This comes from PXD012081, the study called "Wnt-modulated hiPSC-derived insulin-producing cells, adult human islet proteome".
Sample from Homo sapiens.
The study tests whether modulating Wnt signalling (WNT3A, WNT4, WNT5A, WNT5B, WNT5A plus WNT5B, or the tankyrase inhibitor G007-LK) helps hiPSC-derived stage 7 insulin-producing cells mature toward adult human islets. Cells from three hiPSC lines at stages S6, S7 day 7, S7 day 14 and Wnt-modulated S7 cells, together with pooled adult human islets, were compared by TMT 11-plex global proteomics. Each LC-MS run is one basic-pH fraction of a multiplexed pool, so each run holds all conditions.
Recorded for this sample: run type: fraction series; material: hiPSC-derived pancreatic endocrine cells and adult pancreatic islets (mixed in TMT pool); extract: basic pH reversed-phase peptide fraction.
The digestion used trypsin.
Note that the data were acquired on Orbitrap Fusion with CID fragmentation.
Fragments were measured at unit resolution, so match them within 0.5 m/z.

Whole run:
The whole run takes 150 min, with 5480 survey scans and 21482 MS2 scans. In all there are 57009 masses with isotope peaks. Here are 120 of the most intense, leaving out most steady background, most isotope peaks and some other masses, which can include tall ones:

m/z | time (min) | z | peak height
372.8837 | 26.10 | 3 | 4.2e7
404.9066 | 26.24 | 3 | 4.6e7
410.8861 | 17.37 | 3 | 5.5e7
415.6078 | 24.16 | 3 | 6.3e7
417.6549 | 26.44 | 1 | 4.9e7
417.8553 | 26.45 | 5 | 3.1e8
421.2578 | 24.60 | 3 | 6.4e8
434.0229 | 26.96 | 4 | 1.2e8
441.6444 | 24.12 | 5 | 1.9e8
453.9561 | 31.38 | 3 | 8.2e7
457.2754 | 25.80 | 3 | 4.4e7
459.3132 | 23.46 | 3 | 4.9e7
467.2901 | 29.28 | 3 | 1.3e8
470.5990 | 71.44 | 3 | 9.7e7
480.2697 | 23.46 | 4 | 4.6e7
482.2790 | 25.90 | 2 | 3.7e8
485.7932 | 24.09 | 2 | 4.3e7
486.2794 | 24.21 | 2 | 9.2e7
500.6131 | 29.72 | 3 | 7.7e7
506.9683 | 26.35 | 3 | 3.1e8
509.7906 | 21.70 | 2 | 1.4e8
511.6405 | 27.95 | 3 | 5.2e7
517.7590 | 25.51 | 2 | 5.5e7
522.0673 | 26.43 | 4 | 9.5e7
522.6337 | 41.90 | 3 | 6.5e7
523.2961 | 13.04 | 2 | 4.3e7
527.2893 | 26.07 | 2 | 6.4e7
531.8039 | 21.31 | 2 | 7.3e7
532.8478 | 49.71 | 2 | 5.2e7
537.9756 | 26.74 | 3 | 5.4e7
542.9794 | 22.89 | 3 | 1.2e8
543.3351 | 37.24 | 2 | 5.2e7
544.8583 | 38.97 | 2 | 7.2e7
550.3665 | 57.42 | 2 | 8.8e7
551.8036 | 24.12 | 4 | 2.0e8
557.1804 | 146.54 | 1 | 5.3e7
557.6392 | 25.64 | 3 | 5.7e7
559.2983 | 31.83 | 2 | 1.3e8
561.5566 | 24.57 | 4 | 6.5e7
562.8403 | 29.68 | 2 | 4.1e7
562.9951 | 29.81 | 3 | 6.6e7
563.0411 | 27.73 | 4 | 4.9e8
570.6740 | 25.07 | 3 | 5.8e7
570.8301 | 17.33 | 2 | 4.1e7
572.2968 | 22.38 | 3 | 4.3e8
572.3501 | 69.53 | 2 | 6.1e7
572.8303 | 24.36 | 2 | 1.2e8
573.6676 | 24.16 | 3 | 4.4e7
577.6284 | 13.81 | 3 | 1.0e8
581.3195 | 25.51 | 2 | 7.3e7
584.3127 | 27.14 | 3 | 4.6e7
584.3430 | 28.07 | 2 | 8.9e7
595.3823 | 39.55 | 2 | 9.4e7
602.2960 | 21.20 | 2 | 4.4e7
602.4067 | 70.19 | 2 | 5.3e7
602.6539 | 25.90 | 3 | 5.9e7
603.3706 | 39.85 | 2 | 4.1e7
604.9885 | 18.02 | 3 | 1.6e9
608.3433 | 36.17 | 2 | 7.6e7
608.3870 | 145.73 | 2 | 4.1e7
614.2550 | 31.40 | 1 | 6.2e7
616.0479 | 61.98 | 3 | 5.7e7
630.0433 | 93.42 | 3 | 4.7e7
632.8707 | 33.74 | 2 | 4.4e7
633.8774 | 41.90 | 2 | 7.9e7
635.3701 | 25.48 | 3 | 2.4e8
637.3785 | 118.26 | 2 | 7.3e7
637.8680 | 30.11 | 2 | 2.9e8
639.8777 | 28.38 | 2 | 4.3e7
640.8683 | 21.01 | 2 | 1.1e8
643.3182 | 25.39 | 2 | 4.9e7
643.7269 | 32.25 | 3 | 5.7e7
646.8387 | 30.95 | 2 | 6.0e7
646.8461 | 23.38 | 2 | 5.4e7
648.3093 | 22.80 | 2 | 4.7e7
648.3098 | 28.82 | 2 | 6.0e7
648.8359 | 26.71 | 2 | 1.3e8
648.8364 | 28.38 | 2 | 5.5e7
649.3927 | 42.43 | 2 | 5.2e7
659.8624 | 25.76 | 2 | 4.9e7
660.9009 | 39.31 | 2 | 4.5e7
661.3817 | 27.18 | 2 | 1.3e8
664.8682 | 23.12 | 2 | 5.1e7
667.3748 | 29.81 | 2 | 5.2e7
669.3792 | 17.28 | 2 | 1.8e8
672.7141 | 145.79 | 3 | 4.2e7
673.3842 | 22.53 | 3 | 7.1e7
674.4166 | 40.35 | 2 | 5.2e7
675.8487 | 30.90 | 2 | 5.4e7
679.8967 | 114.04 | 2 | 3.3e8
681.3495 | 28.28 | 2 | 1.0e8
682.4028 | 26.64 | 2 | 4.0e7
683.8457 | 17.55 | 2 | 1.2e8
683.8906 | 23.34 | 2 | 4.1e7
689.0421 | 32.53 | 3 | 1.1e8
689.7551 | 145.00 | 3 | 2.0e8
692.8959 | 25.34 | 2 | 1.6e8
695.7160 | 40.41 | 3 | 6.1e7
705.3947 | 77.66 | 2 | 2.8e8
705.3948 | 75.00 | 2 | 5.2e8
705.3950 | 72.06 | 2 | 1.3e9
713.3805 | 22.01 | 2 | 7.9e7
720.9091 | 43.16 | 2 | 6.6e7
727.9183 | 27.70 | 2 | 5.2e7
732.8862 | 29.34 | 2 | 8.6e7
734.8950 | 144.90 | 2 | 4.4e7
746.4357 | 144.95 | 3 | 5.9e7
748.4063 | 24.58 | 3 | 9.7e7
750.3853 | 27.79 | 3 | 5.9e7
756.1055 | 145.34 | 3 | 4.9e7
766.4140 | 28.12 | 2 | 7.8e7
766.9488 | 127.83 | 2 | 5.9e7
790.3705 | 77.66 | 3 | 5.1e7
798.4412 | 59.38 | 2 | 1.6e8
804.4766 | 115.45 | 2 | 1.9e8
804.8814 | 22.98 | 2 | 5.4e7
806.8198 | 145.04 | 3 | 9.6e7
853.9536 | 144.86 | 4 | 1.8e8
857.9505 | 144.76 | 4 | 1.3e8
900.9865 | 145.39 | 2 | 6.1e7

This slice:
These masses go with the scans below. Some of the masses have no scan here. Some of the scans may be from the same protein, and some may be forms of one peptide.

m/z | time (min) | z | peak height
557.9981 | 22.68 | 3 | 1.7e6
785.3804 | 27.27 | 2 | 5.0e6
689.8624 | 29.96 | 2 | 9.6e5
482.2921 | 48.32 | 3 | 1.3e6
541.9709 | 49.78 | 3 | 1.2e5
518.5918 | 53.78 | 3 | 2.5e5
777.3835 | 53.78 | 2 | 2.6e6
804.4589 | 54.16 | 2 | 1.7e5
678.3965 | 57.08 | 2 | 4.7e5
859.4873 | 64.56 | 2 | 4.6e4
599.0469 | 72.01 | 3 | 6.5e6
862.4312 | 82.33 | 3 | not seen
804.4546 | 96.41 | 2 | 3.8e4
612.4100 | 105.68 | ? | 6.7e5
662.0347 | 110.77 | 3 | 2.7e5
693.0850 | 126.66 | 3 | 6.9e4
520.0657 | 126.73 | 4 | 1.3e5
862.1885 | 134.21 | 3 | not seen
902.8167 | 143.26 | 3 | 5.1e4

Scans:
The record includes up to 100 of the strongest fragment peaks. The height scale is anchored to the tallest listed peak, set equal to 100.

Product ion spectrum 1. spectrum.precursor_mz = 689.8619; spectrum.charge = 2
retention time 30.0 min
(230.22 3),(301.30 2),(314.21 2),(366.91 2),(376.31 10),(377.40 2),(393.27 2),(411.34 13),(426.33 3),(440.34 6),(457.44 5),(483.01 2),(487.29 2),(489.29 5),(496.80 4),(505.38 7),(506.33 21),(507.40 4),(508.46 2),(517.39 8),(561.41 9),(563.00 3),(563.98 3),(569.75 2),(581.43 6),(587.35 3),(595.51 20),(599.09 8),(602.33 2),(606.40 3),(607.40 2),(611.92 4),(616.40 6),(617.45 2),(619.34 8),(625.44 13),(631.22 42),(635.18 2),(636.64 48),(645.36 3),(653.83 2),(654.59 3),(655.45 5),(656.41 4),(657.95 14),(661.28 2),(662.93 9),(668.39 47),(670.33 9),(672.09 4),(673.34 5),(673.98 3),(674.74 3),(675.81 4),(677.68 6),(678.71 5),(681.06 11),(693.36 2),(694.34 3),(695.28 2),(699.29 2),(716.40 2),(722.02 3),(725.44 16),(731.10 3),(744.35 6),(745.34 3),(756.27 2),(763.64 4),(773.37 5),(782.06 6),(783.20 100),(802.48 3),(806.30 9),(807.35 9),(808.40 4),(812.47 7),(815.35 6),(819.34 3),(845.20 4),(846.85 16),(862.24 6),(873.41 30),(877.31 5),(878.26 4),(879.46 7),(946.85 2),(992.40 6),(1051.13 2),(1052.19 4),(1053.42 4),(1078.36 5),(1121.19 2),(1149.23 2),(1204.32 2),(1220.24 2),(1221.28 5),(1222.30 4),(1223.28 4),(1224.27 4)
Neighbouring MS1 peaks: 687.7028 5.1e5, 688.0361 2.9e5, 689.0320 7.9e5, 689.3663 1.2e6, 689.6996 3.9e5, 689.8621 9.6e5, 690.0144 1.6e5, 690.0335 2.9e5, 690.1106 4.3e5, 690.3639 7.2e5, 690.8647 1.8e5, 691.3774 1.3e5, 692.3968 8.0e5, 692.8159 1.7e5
Peptide: [TMT6plex]-ASEVQEPFSR, fairly confident, 90%
From: Protein GREB1 (GREB1, Q4ZG55)
Labelled peaks: 301.30 (b1), 506.33 (y4), 507.40 (y4 13C), 517.39 (b3), 616.40 (b4), 681.06 (precursor-H2O^2+), 744.35 (b5), 873.41 (b6)

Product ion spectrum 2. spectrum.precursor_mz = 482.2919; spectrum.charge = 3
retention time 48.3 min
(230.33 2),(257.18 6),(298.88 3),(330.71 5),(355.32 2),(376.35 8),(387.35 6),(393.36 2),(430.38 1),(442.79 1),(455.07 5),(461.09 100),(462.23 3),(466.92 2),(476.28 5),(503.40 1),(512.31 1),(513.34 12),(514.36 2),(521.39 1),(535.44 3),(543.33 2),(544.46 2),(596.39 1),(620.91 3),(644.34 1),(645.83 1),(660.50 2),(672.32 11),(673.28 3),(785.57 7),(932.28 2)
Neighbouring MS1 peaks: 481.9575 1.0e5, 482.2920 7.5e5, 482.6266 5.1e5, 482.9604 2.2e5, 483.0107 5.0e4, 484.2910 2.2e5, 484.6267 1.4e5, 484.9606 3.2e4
Peptide: [TMT6plex]-SILEIM[Oxidation]HK[TMT6plex], confident, 99%
From: Insulin-like growth factor 2 mRNA-binding protein 3 (IGF2BP3, O00425)
Labelled peaks: 257.18 (y2^2+), 330.71 (y3^2+), 376.35 (y1), 387.35 (y4^2+), 466.92 (b6^2+), 513.34 (y2), 514.36 (y2 13C), 535.44 (b7^2+), 672.32 (b4), 673.28 (b4 13C), 785.57 (b5)

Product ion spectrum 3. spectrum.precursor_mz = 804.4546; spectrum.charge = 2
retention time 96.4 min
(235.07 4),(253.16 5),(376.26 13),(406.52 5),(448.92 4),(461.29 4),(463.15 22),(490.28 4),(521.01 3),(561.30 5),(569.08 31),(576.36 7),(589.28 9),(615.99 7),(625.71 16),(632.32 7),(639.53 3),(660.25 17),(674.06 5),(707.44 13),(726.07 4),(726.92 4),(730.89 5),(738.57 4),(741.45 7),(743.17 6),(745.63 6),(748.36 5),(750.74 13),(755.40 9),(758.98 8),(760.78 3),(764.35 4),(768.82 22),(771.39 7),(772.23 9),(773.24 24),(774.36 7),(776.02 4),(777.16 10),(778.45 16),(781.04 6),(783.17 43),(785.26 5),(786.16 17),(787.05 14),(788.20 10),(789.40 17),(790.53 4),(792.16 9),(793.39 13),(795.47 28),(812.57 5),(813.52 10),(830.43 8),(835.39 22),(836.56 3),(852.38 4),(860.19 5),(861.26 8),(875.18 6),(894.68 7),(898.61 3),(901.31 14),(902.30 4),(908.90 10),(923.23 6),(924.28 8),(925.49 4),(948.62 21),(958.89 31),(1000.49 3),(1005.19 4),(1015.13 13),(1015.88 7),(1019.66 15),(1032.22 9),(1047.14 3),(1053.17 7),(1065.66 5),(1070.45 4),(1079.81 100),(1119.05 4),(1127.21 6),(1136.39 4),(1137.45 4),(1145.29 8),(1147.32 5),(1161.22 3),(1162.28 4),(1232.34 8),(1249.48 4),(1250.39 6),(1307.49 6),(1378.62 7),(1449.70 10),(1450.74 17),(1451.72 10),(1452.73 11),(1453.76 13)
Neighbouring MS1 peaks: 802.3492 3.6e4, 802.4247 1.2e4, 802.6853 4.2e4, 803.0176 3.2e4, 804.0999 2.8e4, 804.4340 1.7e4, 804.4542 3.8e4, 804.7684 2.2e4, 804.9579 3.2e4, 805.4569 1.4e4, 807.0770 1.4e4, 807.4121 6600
Peptide: [TMT6plex]-AC[Carbamidomethyl]QALGAMLSK[TMT6plex], confident, 99%
From: Negative elongation factor C/D (NELFCD, Q8IXH7)
Labelled peaks: 376.26 (y1), 461.29 (b2), 463.15 (y2), 561.30 (a3), 576.36 (y3), 589.28 (b3), 632.32 (a4), 660.25 (b4), 707.44 (y4), 755.40 (b5-H2O), 773.24 (b5), 774.36 (b5 13C), 778.45 (y5), 795.47 (precursor-H2O^2+), 830.43 (b6), 835.39 (y6), 836.56 (y6 13C), 901.31 (b7), 902.30 (b7 13C), 948.62 (y7), 1019.66 (y8), 1032.22 (b8)

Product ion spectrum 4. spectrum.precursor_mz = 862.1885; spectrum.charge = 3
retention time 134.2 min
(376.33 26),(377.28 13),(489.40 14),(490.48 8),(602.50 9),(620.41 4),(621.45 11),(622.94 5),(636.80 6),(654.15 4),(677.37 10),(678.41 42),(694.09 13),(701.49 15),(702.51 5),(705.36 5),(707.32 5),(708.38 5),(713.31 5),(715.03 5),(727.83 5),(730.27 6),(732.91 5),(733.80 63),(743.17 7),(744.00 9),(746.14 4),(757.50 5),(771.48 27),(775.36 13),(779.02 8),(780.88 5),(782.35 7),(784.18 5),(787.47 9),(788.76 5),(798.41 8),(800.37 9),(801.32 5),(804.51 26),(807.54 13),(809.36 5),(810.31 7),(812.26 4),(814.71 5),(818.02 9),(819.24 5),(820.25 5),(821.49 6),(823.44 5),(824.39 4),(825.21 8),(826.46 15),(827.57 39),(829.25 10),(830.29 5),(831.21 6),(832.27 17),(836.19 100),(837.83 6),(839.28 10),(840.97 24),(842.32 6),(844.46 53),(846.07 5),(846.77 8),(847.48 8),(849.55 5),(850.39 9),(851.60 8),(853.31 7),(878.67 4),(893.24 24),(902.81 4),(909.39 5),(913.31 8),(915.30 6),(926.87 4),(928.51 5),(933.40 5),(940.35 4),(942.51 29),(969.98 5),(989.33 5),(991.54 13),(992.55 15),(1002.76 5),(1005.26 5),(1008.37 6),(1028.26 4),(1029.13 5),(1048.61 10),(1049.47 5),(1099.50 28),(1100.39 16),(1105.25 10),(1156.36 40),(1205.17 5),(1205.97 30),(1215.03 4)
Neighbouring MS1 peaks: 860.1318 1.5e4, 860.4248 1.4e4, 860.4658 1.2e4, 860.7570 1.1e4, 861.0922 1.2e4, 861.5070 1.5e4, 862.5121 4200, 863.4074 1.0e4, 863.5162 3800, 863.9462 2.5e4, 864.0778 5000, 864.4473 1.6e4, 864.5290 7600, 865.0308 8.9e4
Peptide: [TMT6plex]-K[TMT6plex]GTMTTGHNVADLVVILK[TMT6plex], confident, 99%
From: Interleukin enhancer-binding factor 2 (ILF2, Q12905)
Labelled peaks: 376.33 (y1), 489.40 (y2), 602.50 (y3), 694.09 (b9^2+), 701.49 (y4), 702.51 (y4 13C), 779.02 (b11^2+), 800.37 (y5), 801.32 (y5 13C), 804.51 (y13^2+), 827.57 (b12-H2O^2+), 836.19 (b12^2+), 893.24 (b13^2+), 942.51 (b14^2+), 992.55 (b15^2+), 1048.61 (b16^2+), 1099.50 (y8), 1100.39 (y8 13C), 1105.25 (b17^2+)

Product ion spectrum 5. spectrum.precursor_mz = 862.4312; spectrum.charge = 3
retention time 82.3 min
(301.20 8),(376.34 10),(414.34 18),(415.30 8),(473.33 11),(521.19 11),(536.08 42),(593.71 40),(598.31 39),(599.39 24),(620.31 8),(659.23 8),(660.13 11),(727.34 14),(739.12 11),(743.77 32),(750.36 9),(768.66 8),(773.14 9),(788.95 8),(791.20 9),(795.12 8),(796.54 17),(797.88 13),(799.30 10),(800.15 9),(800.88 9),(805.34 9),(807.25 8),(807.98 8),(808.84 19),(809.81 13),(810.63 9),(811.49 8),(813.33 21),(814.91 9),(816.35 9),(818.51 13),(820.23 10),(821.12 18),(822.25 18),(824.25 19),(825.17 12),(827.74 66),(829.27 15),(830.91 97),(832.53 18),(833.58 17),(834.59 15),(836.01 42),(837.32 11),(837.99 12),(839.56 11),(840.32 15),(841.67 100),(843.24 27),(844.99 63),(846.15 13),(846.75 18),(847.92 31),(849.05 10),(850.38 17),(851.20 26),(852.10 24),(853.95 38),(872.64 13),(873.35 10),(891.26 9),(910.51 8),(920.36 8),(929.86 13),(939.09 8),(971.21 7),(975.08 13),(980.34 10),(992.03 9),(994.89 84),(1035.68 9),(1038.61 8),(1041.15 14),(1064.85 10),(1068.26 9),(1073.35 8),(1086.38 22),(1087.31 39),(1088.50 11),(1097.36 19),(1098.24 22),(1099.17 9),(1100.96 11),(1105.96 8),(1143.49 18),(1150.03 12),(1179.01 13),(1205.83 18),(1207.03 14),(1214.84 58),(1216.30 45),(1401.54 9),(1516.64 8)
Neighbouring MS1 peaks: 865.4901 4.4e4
Peptide: [TMT6plex]-ALPSEDEEGQDDK[TMT6plex]DFYLR, confident, 99%
From: Nesprin-1 (SYNE1, Q8NF91)
Labelled peaks: 301.20 (b1), 414.34 (b2), 536.08 (y6^2+), 593.71 (y7^2+), 598.31 (y4 or b4), 620.31 (y13^3+), 727.34 (b5), 743.77 (y10^2+), 807.98 (y11^2+), 872.64 (y12^2+), 929.86 (y13^2+), 994.89 (y14^2+ or b14^2+), 1068.26 (b15^2+), 1086.38 (y16^2+), 1150.03 (b16^2+)

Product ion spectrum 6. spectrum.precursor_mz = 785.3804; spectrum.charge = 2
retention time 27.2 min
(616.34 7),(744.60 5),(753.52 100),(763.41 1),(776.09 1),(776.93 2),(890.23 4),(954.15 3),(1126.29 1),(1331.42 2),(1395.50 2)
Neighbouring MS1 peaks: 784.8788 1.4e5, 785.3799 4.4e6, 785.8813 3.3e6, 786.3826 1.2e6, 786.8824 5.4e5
Peptide: [TMT6plex]-TIGDM[Oxidation]FQNQDR, fairly confident, 90%
From: Peptidyl-prolyl cis-trans isomerase FKBP10 (FKBP10, Q96AY3)
Labelled peaks: 616.34 (b4), 763.41 (b5), 954.15 (y7), 1395.50 (b10)

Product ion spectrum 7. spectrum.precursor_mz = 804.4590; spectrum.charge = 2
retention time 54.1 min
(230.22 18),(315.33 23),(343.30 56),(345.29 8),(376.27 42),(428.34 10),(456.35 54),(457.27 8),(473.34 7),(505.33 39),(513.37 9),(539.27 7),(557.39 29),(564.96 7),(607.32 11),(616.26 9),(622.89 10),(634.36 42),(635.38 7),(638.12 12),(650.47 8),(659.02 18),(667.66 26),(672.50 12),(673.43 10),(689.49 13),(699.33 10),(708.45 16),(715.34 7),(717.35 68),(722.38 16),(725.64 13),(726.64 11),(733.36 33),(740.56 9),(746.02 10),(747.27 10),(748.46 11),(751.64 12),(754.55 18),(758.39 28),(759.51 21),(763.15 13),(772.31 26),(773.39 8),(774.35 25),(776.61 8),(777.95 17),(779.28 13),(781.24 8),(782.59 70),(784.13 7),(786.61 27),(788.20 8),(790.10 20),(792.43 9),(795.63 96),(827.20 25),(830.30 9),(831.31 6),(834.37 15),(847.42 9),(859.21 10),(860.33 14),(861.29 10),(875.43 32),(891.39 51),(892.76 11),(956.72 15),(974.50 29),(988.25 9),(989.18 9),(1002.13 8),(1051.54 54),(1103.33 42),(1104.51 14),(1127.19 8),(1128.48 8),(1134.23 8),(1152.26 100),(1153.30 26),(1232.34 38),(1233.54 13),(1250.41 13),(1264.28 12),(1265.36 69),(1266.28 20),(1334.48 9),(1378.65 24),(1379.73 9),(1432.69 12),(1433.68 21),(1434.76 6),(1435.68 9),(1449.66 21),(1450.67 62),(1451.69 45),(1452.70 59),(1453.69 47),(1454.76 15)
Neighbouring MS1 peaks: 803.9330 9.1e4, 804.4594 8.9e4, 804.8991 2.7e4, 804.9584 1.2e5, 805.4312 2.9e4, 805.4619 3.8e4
Peptide: [TMT6plex]-LITC[Carbamidomethyl]GTVEEK[TMT6plex], confident, 99%
From: DNA excision repair protein ERCC-6-like (ERCC6L, Q2NKX8)
Labelled peaks: 315.33 (a1), 343.30 (b1), 376.27 (y1), 428.34 (a2), 456.35 (b2), 457.27 (b2 13C), 505.33 (y2), 539.27 (b3-H2O), 557.39 (b3), 616.26 (y3-H2O), 634.36 (y3), 635.38 (y3 13C), 689.49 (a4), 699.33 (b4-H2O), 715.34 (y4-H2O), 717.35 (b4), 733.36 (y4), 774.35 (b5), 795.63 (precursor-H2O^2+), 834.37 (y5), 875.43 (b6), 891.39 (y6), 974.50 (b7), 1051.54 (y7), 1103.33 (b8), 1104.51 (b8 13C), 1152.26 (y8), 1153.30 (y8 13C), 1232.34 (b9), 1265.36 (y9), 1266.28 (y9 13C)

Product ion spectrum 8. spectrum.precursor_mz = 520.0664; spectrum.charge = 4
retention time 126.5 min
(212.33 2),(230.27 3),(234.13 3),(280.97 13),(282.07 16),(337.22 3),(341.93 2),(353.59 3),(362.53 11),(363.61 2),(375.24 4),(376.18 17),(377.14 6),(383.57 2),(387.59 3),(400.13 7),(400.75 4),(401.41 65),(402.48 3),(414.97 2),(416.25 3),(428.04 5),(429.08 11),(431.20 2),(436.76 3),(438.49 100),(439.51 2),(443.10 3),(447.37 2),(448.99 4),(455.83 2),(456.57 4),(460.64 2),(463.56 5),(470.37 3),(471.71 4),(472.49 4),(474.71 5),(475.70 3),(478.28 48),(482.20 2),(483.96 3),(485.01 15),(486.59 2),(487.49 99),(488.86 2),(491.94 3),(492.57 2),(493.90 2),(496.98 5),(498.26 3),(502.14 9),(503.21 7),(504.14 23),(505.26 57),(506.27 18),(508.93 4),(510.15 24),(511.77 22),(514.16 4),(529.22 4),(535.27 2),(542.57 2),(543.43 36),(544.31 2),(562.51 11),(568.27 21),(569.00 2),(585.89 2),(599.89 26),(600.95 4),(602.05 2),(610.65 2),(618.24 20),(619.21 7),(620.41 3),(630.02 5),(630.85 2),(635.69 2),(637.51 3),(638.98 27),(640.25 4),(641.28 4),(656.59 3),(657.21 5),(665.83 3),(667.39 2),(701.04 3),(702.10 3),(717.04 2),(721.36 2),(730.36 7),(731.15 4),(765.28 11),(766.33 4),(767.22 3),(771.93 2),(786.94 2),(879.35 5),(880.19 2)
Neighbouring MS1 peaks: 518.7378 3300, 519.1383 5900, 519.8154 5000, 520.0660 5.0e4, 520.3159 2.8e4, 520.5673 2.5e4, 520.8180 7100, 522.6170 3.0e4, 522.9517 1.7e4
Peptide: [TMT6plex]-VK[TMT6plex]DFHINFLEK[TMT6plex], confident, 99%
From: Alanine aminotransferase 2 (GPT2, Q8TD30)
Labelled peaks: 362.53 (b5^3+), 376.18 (y1), 377.14 (y1 13C), 401.41 (b3^2+), 438.49 (b7^3+), 487.49 (b8^3+), 505.26 (y2), 506.27 (y2 13C), 543.43 (b5^2+), 568.27 (b10^3+), 599.89 (b6^2+), 618.24 (y3), 619.21 (y3 13C), 638.98 (y8^2+), 765.28 (y4), 766.33 (y4 13C), 879.35 (y5), 880.19 (y5 13C)

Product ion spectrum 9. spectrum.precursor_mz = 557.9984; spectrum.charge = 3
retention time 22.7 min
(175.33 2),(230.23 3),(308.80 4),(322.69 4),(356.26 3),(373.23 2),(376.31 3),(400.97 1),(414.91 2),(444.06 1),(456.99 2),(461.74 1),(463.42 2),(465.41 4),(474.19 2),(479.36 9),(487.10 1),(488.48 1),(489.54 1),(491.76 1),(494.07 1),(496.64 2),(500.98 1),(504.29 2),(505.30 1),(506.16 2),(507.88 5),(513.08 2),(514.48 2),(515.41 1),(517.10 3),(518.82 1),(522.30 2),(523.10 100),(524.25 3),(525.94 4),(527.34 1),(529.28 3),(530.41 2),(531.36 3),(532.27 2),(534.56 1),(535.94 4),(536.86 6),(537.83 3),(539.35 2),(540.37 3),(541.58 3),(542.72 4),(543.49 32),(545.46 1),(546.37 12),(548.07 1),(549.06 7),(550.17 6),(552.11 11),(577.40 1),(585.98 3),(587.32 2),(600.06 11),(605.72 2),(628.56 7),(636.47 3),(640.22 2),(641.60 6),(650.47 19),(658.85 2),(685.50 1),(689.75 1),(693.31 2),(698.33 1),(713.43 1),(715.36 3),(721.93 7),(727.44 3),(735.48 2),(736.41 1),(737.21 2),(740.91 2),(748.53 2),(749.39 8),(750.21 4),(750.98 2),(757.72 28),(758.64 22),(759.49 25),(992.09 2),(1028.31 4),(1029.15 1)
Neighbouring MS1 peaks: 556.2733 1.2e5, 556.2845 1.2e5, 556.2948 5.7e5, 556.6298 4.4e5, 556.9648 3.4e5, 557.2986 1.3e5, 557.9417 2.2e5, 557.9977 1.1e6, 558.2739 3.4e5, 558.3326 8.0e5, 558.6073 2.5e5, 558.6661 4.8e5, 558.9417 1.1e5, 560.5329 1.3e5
Peptide: [TMT6plex]-GK[TMT6plex]PSEQLTPTR, confident, 99%
From: Genetic suppressor element 1 (GSE1, Q14687)
Labelled peaks: 356.26 (y3-NH3), 474.19 (y4), 479.36 (b5^2+), 543.49 (b6^2+), 552.11 (precursor-H2O^3+), 587.32 (y5), 600.06 (b7^2+), 650.47 (b8^2+), 715.36 (y6), 749.39 (b10^2+)

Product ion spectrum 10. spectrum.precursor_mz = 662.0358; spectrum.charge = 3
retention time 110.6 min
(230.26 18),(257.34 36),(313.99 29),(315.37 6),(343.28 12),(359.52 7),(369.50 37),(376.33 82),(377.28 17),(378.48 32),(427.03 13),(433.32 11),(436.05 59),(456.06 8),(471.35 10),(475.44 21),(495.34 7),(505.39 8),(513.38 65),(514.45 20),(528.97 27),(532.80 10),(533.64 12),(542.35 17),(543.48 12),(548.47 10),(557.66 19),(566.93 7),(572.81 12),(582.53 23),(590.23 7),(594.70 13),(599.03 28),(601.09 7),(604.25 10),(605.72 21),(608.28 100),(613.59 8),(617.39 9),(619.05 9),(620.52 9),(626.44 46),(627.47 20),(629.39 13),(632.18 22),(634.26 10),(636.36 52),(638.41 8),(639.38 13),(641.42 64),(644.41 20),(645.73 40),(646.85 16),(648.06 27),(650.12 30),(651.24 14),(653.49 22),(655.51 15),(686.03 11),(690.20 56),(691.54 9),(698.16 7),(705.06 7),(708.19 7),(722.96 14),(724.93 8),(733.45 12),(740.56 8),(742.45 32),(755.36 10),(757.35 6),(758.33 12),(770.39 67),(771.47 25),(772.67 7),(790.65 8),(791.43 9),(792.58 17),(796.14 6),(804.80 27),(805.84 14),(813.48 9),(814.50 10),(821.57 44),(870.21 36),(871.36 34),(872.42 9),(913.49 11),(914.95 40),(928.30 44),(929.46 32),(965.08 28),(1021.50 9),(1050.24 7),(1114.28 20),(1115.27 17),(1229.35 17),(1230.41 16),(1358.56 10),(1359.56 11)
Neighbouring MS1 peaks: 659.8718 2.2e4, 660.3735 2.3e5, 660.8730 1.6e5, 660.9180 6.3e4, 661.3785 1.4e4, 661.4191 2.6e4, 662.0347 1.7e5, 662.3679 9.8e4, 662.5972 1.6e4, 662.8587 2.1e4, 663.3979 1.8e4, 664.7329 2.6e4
Peptide: [TMT6plex]-LQALDTGWN[Deamidated]ELHK[TMT6plex], confident, 98%
From: Spectrin beta chain, non-erythrocytic 1 (SPTBN1, Q01082)
Labelled peaks: 257.34 (y2^2+), 315.37 (a1), 343.28 (b1), 376.33 (y1), 377.28 (y1 13C), 378.48 (y4^2+), 436.05 (b6^2+ or y5^2+), 471.35 (b2), 495.34 (y2-H2O), 505.39 (y11^3+), 513.38 (y2), 514.45 (y2 13C), 528.97 (y6^2+), 542.35 (b3), 557.66 (b8^2+ or y7^2+), 608.28 (y8^2+ or y3-H2O), 626.44 (y3), 627.47 (y3 13C), 638.41 (b4-NH3), 655.51 (b4), 755.36 (y4), 757.35 (y11^2+), 770.39 (b5), 771.47 (b5 13C), 804.80 (b12^2+), 821.57 (y12^2+), 870.21 (y5), 928.30 (b7), 929.46 (b7 13C), 1358.56 (b10)

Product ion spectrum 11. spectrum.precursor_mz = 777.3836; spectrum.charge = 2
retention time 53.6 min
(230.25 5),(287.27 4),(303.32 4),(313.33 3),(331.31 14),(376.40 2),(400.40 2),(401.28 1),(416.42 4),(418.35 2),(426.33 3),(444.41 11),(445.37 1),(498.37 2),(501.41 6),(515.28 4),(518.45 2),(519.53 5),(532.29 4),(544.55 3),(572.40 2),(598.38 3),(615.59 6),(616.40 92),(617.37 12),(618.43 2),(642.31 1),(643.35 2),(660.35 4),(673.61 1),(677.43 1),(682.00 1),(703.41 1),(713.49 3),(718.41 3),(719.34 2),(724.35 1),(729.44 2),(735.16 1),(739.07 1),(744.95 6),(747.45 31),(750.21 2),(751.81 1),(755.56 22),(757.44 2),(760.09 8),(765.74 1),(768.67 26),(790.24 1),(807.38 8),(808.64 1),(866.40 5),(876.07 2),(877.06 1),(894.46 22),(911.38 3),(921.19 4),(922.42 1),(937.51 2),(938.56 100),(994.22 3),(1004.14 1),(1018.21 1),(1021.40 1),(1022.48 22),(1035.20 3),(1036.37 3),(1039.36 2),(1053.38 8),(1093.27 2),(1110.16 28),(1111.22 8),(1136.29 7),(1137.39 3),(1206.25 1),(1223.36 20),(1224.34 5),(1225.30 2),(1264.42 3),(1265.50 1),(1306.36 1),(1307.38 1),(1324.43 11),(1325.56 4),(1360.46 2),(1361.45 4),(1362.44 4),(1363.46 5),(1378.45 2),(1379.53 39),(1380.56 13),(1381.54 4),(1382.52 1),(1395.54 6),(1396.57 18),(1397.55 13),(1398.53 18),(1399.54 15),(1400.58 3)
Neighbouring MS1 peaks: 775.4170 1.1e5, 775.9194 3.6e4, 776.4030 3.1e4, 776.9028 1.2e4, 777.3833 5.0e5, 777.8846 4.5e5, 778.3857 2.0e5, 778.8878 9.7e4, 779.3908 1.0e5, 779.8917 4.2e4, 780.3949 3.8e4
Compared with scan 6, this peptide measures about 15.99 Da lighter. Recurring here: scan 6's b4. Moved by the same mass: that scan's b5 to 747.45, b10 to 1379.53, y7 to 938.56.
Peptide: [TMT6plex]-TIGDMFQNQDR, confident, 99%
From: Peptidyl-prolyl cis-trans isomerase FKBP10 (FKBP10, Q96AY3)
Labelled peaks: 303.32 (a1), 331.31 (b1), 416.42 (a2), 426.33 (b2-H2O), 444.41 (b2), 445.37 (b2 13C), 501.41 (b3), 515.28 (y4-NH3), 532.29 (y4), 598.38 (b4-H2O), 616.40 (b4), 617.37 (b4 13C), 643.35 (y5-NH3), 660.35 (y5), 747.45 (b5), 768.67 (precursor-H2O^2+), 807.38 (y6), 894.46 (b6), 938.56 (y7), 1022.48 (b7), 1036.37 (y8-NH3), 1053.38 (y8), 1223.36 (y10), 1224.34 (y10 13C), 1264.42 (b9), 1265.50 (b9 13C), 1379.53 (b10), 1380.56 (b10 13C)

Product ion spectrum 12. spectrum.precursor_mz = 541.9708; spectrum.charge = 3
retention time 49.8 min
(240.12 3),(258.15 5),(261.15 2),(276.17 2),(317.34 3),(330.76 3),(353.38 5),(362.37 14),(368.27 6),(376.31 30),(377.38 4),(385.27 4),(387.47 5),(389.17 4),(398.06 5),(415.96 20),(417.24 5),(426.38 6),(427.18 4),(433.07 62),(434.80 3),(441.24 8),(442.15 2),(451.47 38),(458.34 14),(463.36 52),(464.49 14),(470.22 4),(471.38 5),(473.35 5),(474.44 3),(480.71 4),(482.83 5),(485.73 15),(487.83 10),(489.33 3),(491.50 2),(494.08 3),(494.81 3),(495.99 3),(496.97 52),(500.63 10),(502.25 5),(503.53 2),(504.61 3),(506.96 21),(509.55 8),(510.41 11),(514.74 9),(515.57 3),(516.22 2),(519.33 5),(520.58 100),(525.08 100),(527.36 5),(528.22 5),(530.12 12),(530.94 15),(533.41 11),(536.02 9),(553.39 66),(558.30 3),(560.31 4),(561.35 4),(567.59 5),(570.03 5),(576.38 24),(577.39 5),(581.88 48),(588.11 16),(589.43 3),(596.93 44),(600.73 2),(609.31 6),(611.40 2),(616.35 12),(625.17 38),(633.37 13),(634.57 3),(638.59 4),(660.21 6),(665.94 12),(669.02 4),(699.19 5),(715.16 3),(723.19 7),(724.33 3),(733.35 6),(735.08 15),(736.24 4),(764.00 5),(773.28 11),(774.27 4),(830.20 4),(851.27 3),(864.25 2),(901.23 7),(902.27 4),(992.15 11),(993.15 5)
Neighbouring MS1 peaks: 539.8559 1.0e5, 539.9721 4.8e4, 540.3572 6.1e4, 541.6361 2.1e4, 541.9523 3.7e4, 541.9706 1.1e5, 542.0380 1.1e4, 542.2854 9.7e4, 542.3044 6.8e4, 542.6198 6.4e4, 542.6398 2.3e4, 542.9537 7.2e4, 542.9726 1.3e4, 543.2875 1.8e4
Compared with scan 3, the neutral mass is about 16.00 Da heavier. Recurring here: that scan's b3, b5, y1, y2 and y3.
Peptide: [TMT6plex]-AC[Carbamidomethyl]QALGAM[Oxidation]LSK[TMT6plex], confident, 99%
From: Negative elongation factor C/D (NELFCD, Q8IXH7)
Labelled peaks: 362.37 (y4^2+), 376.31 (y1), 377.38 (y1 13C), 415.96 (b6^2+), 451.47 (b7^2+), 463.36 (y2), 464.49 (y2 13C), 525.08 (b8^2+), 536.02 (precursor-H2O^3+), 561.35 (a3), 576.38 (y3), 577.39 (y3 13C), 589.43 (b3), 625.17 (b10^2+), 773.28 (b5), 774.27 (b5 13C)

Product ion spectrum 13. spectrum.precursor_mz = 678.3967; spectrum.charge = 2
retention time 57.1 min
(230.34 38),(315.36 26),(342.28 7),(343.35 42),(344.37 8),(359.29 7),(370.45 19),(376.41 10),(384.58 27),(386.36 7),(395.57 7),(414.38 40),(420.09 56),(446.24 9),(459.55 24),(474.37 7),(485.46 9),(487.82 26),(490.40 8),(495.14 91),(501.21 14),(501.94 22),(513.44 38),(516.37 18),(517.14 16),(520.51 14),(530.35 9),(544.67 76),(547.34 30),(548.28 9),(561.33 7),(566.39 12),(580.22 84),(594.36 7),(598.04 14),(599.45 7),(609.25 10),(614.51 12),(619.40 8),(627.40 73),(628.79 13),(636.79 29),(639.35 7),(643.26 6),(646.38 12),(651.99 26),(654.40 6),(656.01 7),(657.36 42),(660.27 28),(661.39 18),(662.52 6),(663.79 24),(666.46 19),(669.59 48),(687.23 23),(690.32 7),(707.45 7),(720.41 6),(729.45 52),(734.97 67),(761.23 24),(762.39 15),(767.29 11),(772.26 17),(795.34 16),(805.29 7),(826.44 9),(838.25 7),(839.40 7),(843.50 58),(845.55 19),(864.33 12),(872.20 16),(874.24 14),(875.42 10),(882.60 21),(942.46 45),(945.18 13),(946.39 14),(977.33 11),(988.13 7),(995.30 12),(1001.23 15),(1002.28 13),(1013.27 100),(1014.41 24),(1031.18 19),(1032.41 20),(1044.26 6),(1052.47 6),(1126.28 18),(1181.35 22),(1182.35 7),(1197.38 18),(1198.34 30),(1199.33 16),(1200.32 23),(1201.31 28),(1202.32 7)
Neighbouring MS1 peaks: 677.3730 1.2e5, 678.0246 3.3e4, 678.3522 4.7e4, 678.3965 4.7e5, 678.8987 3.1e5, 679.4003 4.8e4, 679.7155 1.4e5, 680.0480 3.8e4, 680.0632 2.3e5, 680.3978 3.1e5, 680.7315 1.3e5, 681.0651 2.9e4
Peptide: [TMT6plex]-IAVNPASLGER, confident, 99%
From: Disks large homolog 5 (DLG5, Q8TDM6)
Labelled peaks: 315.36 (a1), 343.35 (b1), 386.36 (a2), 414.38 (b2), 474.37 (y4), 485.46 (a3), 513.44 (b3), 561.33 (y5), 599.45 (a4), 627.40 (b4), 669.59 (precursor-H2O^2+), 707.45 (b5-NH3), 729.45 (y7), 826.44 (y8-NH3), 843.50 (y8), 882.60 (b7), 942.46 (y9)

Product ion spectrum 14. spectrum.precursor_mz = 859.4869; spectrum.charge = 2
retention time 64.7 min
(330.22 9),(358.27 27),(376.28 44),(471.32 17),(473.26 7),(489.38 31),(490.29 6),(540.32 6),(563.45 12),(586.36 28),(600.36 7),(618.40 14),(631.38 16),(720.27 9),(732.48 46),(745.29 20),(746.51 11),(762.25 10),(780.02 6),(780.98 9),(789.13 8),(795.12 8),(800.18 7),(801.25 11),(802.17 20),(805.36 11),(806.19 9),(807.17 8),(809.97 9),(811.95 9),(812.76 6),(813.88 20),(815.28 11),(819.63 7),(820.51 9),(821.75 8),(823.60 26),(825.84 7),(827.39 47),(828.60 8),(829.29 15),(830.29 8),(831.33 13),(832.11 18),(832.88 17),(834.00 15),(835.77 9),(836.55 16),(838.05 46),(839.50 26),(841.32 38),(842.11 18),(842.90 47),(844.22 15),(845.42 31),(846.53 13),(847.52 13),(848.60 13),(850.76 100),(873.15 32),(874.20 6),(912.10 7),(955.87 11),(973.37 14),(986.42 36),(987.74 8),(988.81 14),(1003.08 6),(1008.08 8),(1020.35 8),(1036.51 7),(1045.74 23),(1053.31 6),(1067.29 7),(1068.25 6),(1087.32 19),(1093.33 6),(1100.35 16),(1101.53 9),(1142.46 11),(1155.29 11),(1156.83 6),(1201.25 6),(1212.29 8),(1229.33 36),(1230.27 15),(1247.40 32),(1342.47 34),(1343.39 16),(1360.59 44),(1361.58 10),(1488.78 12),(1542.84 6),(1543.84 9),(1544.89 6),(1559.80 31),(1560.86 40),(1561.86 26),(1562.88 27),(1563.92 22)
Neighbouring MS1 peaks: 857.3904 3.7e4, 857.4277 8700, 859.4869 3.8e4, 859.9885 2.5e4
Peptide: [TMT6plex]-QLC[Carbamidomethyl]NQINELK[TMT6plex], confident, 99%
From: Centrosomal protein POC5 (POC5, Q8NA72)
Labelled peaks: 330.22 (a1), 358.27 (b1), 376.28 (y1), 471.32 (b2 or y2-H2O), 489.38 (y2), 490.29 (y2 13C), 600.36 (y3-H2O), 618.40 (y3), 631.38 (b3), 732.48 (y4), 745.29 (b4), 845.42 (y5), 846.53 (y5 13C), 850.76 (precursor-H2O^2+), 873.15 (b5), 874.20 (b5 13C), 973.37 (y6), 986.42 (b6), 1087.32 (y7), 1100.35 (b7), 1101.53 (b7 13C), 1229.33 (b8), 1230.27 (b8 13C), 1247.40 (y8), 1342.47 (b9), 1343.39 (b9 13C), 1360.59 (y9), 1361.58 (y9 13C)

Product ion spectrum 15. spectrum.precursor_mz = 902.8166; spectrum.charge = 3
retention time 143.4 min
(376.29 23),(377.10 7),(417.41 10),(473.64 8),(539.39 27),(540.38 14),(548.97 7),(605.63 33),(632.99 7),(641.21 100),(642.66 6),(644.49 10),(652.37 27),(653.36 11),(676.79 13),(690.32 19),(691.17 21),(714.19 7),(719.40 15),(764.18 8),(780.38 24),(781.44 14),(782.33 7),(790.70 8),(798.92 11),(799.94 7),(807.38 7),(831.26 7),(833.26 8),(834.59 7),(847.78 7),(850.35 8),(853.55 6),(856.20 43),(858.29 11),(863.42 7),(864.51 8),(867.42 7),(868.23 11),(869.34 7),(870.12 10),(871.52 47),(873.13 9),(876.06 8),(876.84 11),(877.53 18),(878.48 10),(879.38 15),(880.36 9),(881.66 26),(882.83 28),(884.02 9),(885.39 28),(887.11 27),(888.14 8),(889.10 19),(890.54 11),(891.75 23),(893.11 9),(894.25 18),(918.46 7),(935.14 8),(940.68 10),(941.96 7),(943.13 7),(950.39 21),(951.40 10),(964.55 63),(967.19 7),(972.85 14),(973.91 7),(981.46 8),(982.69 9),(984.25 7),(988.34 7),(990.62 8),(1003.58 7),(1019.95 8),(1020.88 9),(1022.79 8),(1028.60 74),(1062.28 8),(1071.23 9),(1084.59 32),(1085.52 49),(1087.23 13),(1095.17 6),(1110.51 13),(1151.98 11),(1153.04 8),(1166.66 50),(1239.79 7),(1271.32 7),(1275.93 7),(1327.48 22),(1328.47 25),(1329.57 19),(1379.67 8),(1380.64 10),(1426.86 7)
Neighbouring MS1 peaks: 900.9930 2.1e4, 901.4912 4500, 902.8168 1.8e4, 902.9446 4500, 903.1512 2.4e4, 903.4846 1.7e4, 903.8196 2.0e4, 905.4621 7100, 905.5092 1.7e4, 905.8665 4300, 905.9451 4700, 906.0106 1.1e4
Peptide: [TMT6plex]-VIHNASIMNAVGC[Carbamidomethyl]C[Carbamidomethyl]GLQLYK[TMT6plex], confident, 99%
From: Diphthine methyl ester synthase (DPH5, Q9H2P9)
Labelled peaks: 376.29 (y1), 377.10 (y1 13C), 539.39 (y2), 605.63 (b9^2+), 641.21 (b10^2+), 652.37 (y3), 653.36 (y3 13C), 690.32 (b11^2+), 780.38 (y4), 781.44 (y4 13C), 798.92 (b13^2+), 870.12 (b14-H2O^2+), 871.52 (y13^2+), 879.38 (b14^2+), 950.39 (y6), 951.40 (y6 13C), 964.55 (b7), 1084.59 (b18^2+), 1110.51 (y7), 1327.48 (y9), 1379.67 (b11), 1426.86 (y10)

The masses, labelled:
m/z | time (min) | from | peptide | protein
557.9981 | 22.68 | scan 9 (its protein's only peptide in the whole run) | [TMT6plex]-GK[TMT6plex]PSEQLTPTR | GSE1 (rests on one peptide)
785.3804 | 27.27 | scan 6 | [TMT6plex]-TIGDM[Oxidation]FQNQDR | FKBP10
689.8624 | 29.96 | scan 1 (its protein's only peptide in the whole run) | [TMT6plex]-ASEVQEPFSR | GREB1 (rests on one peptide)
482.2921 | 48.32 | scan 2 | [TMT6plex]-SILEIM[Oxidation]HK[TMT6plex] | IGF2BP3
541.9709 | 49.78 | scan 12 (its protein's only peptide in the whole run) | [TMT6plex]-AC[Carbamidomethyl]QALGAM[Oxidation]LSK[TMT6plex] | NELFCD (rests on one peptide)
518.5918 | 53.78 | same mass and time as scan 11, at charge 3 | [TMT6plex]-TIGDMFQNQDR | FKBP10
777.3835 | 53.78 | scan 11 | [TMT6plex]-TIGDMFQNQDR | FKBP10
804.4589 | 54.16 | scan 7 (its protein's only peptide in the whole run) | [TMT6plex]-LITC[Carbamidomethyl]GTVEEK[TMT6plex] | ERCC6L (rests on one peptide)
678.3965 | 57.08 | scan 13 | [TMT6plex]-IAVNPASLGER | DLG5
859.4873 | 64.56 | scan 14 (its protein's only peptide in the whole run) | [TMT6plex]-QLC[Carbamidomethyl]NQINELK[TMT6plex] | POC5 (rests on one peptide)
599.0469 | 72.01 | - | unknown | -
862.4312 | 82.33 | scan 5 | [TMT6plex]-ALPSEDEEGQDDK[TMT6plex]DFYLR | SYNE1
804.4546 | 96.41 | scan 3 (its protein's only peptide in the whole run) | [TMT6plex]-AC[Carbamidomethyl]QALGAMLSK[TMT6plex] | NELFCD (rests on one peptide)
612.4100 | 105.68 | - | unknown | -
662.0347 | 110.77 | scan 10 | [TMT6plex]-LQALDTGWN[Deamidated]ELHK[TMT6plex] | SPTBN1
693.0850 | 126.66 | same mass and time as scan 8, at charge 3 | [TMT6plex]-VK[TMT6plex]DFHINFLEK[TMT6plex] | GPT2
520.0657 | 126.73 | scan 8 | [TMT6plex]-VK[TMT6plex]DFHINFLEK[TMT6plex] | GPT2
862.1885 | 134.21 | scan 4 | [TMT6plex]-K[TMT6plex]GTMTTGHNVADLVVILK[TMT6plex] | ILF2
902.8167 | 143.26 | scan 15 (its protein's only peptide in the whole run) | [TMT6plex]-VIHNASIMNAVGC[Carbamidomethyl]C[Carbamidomethyl]GLQLYK[TMT6plex] | DPH5 (rests on one peptide)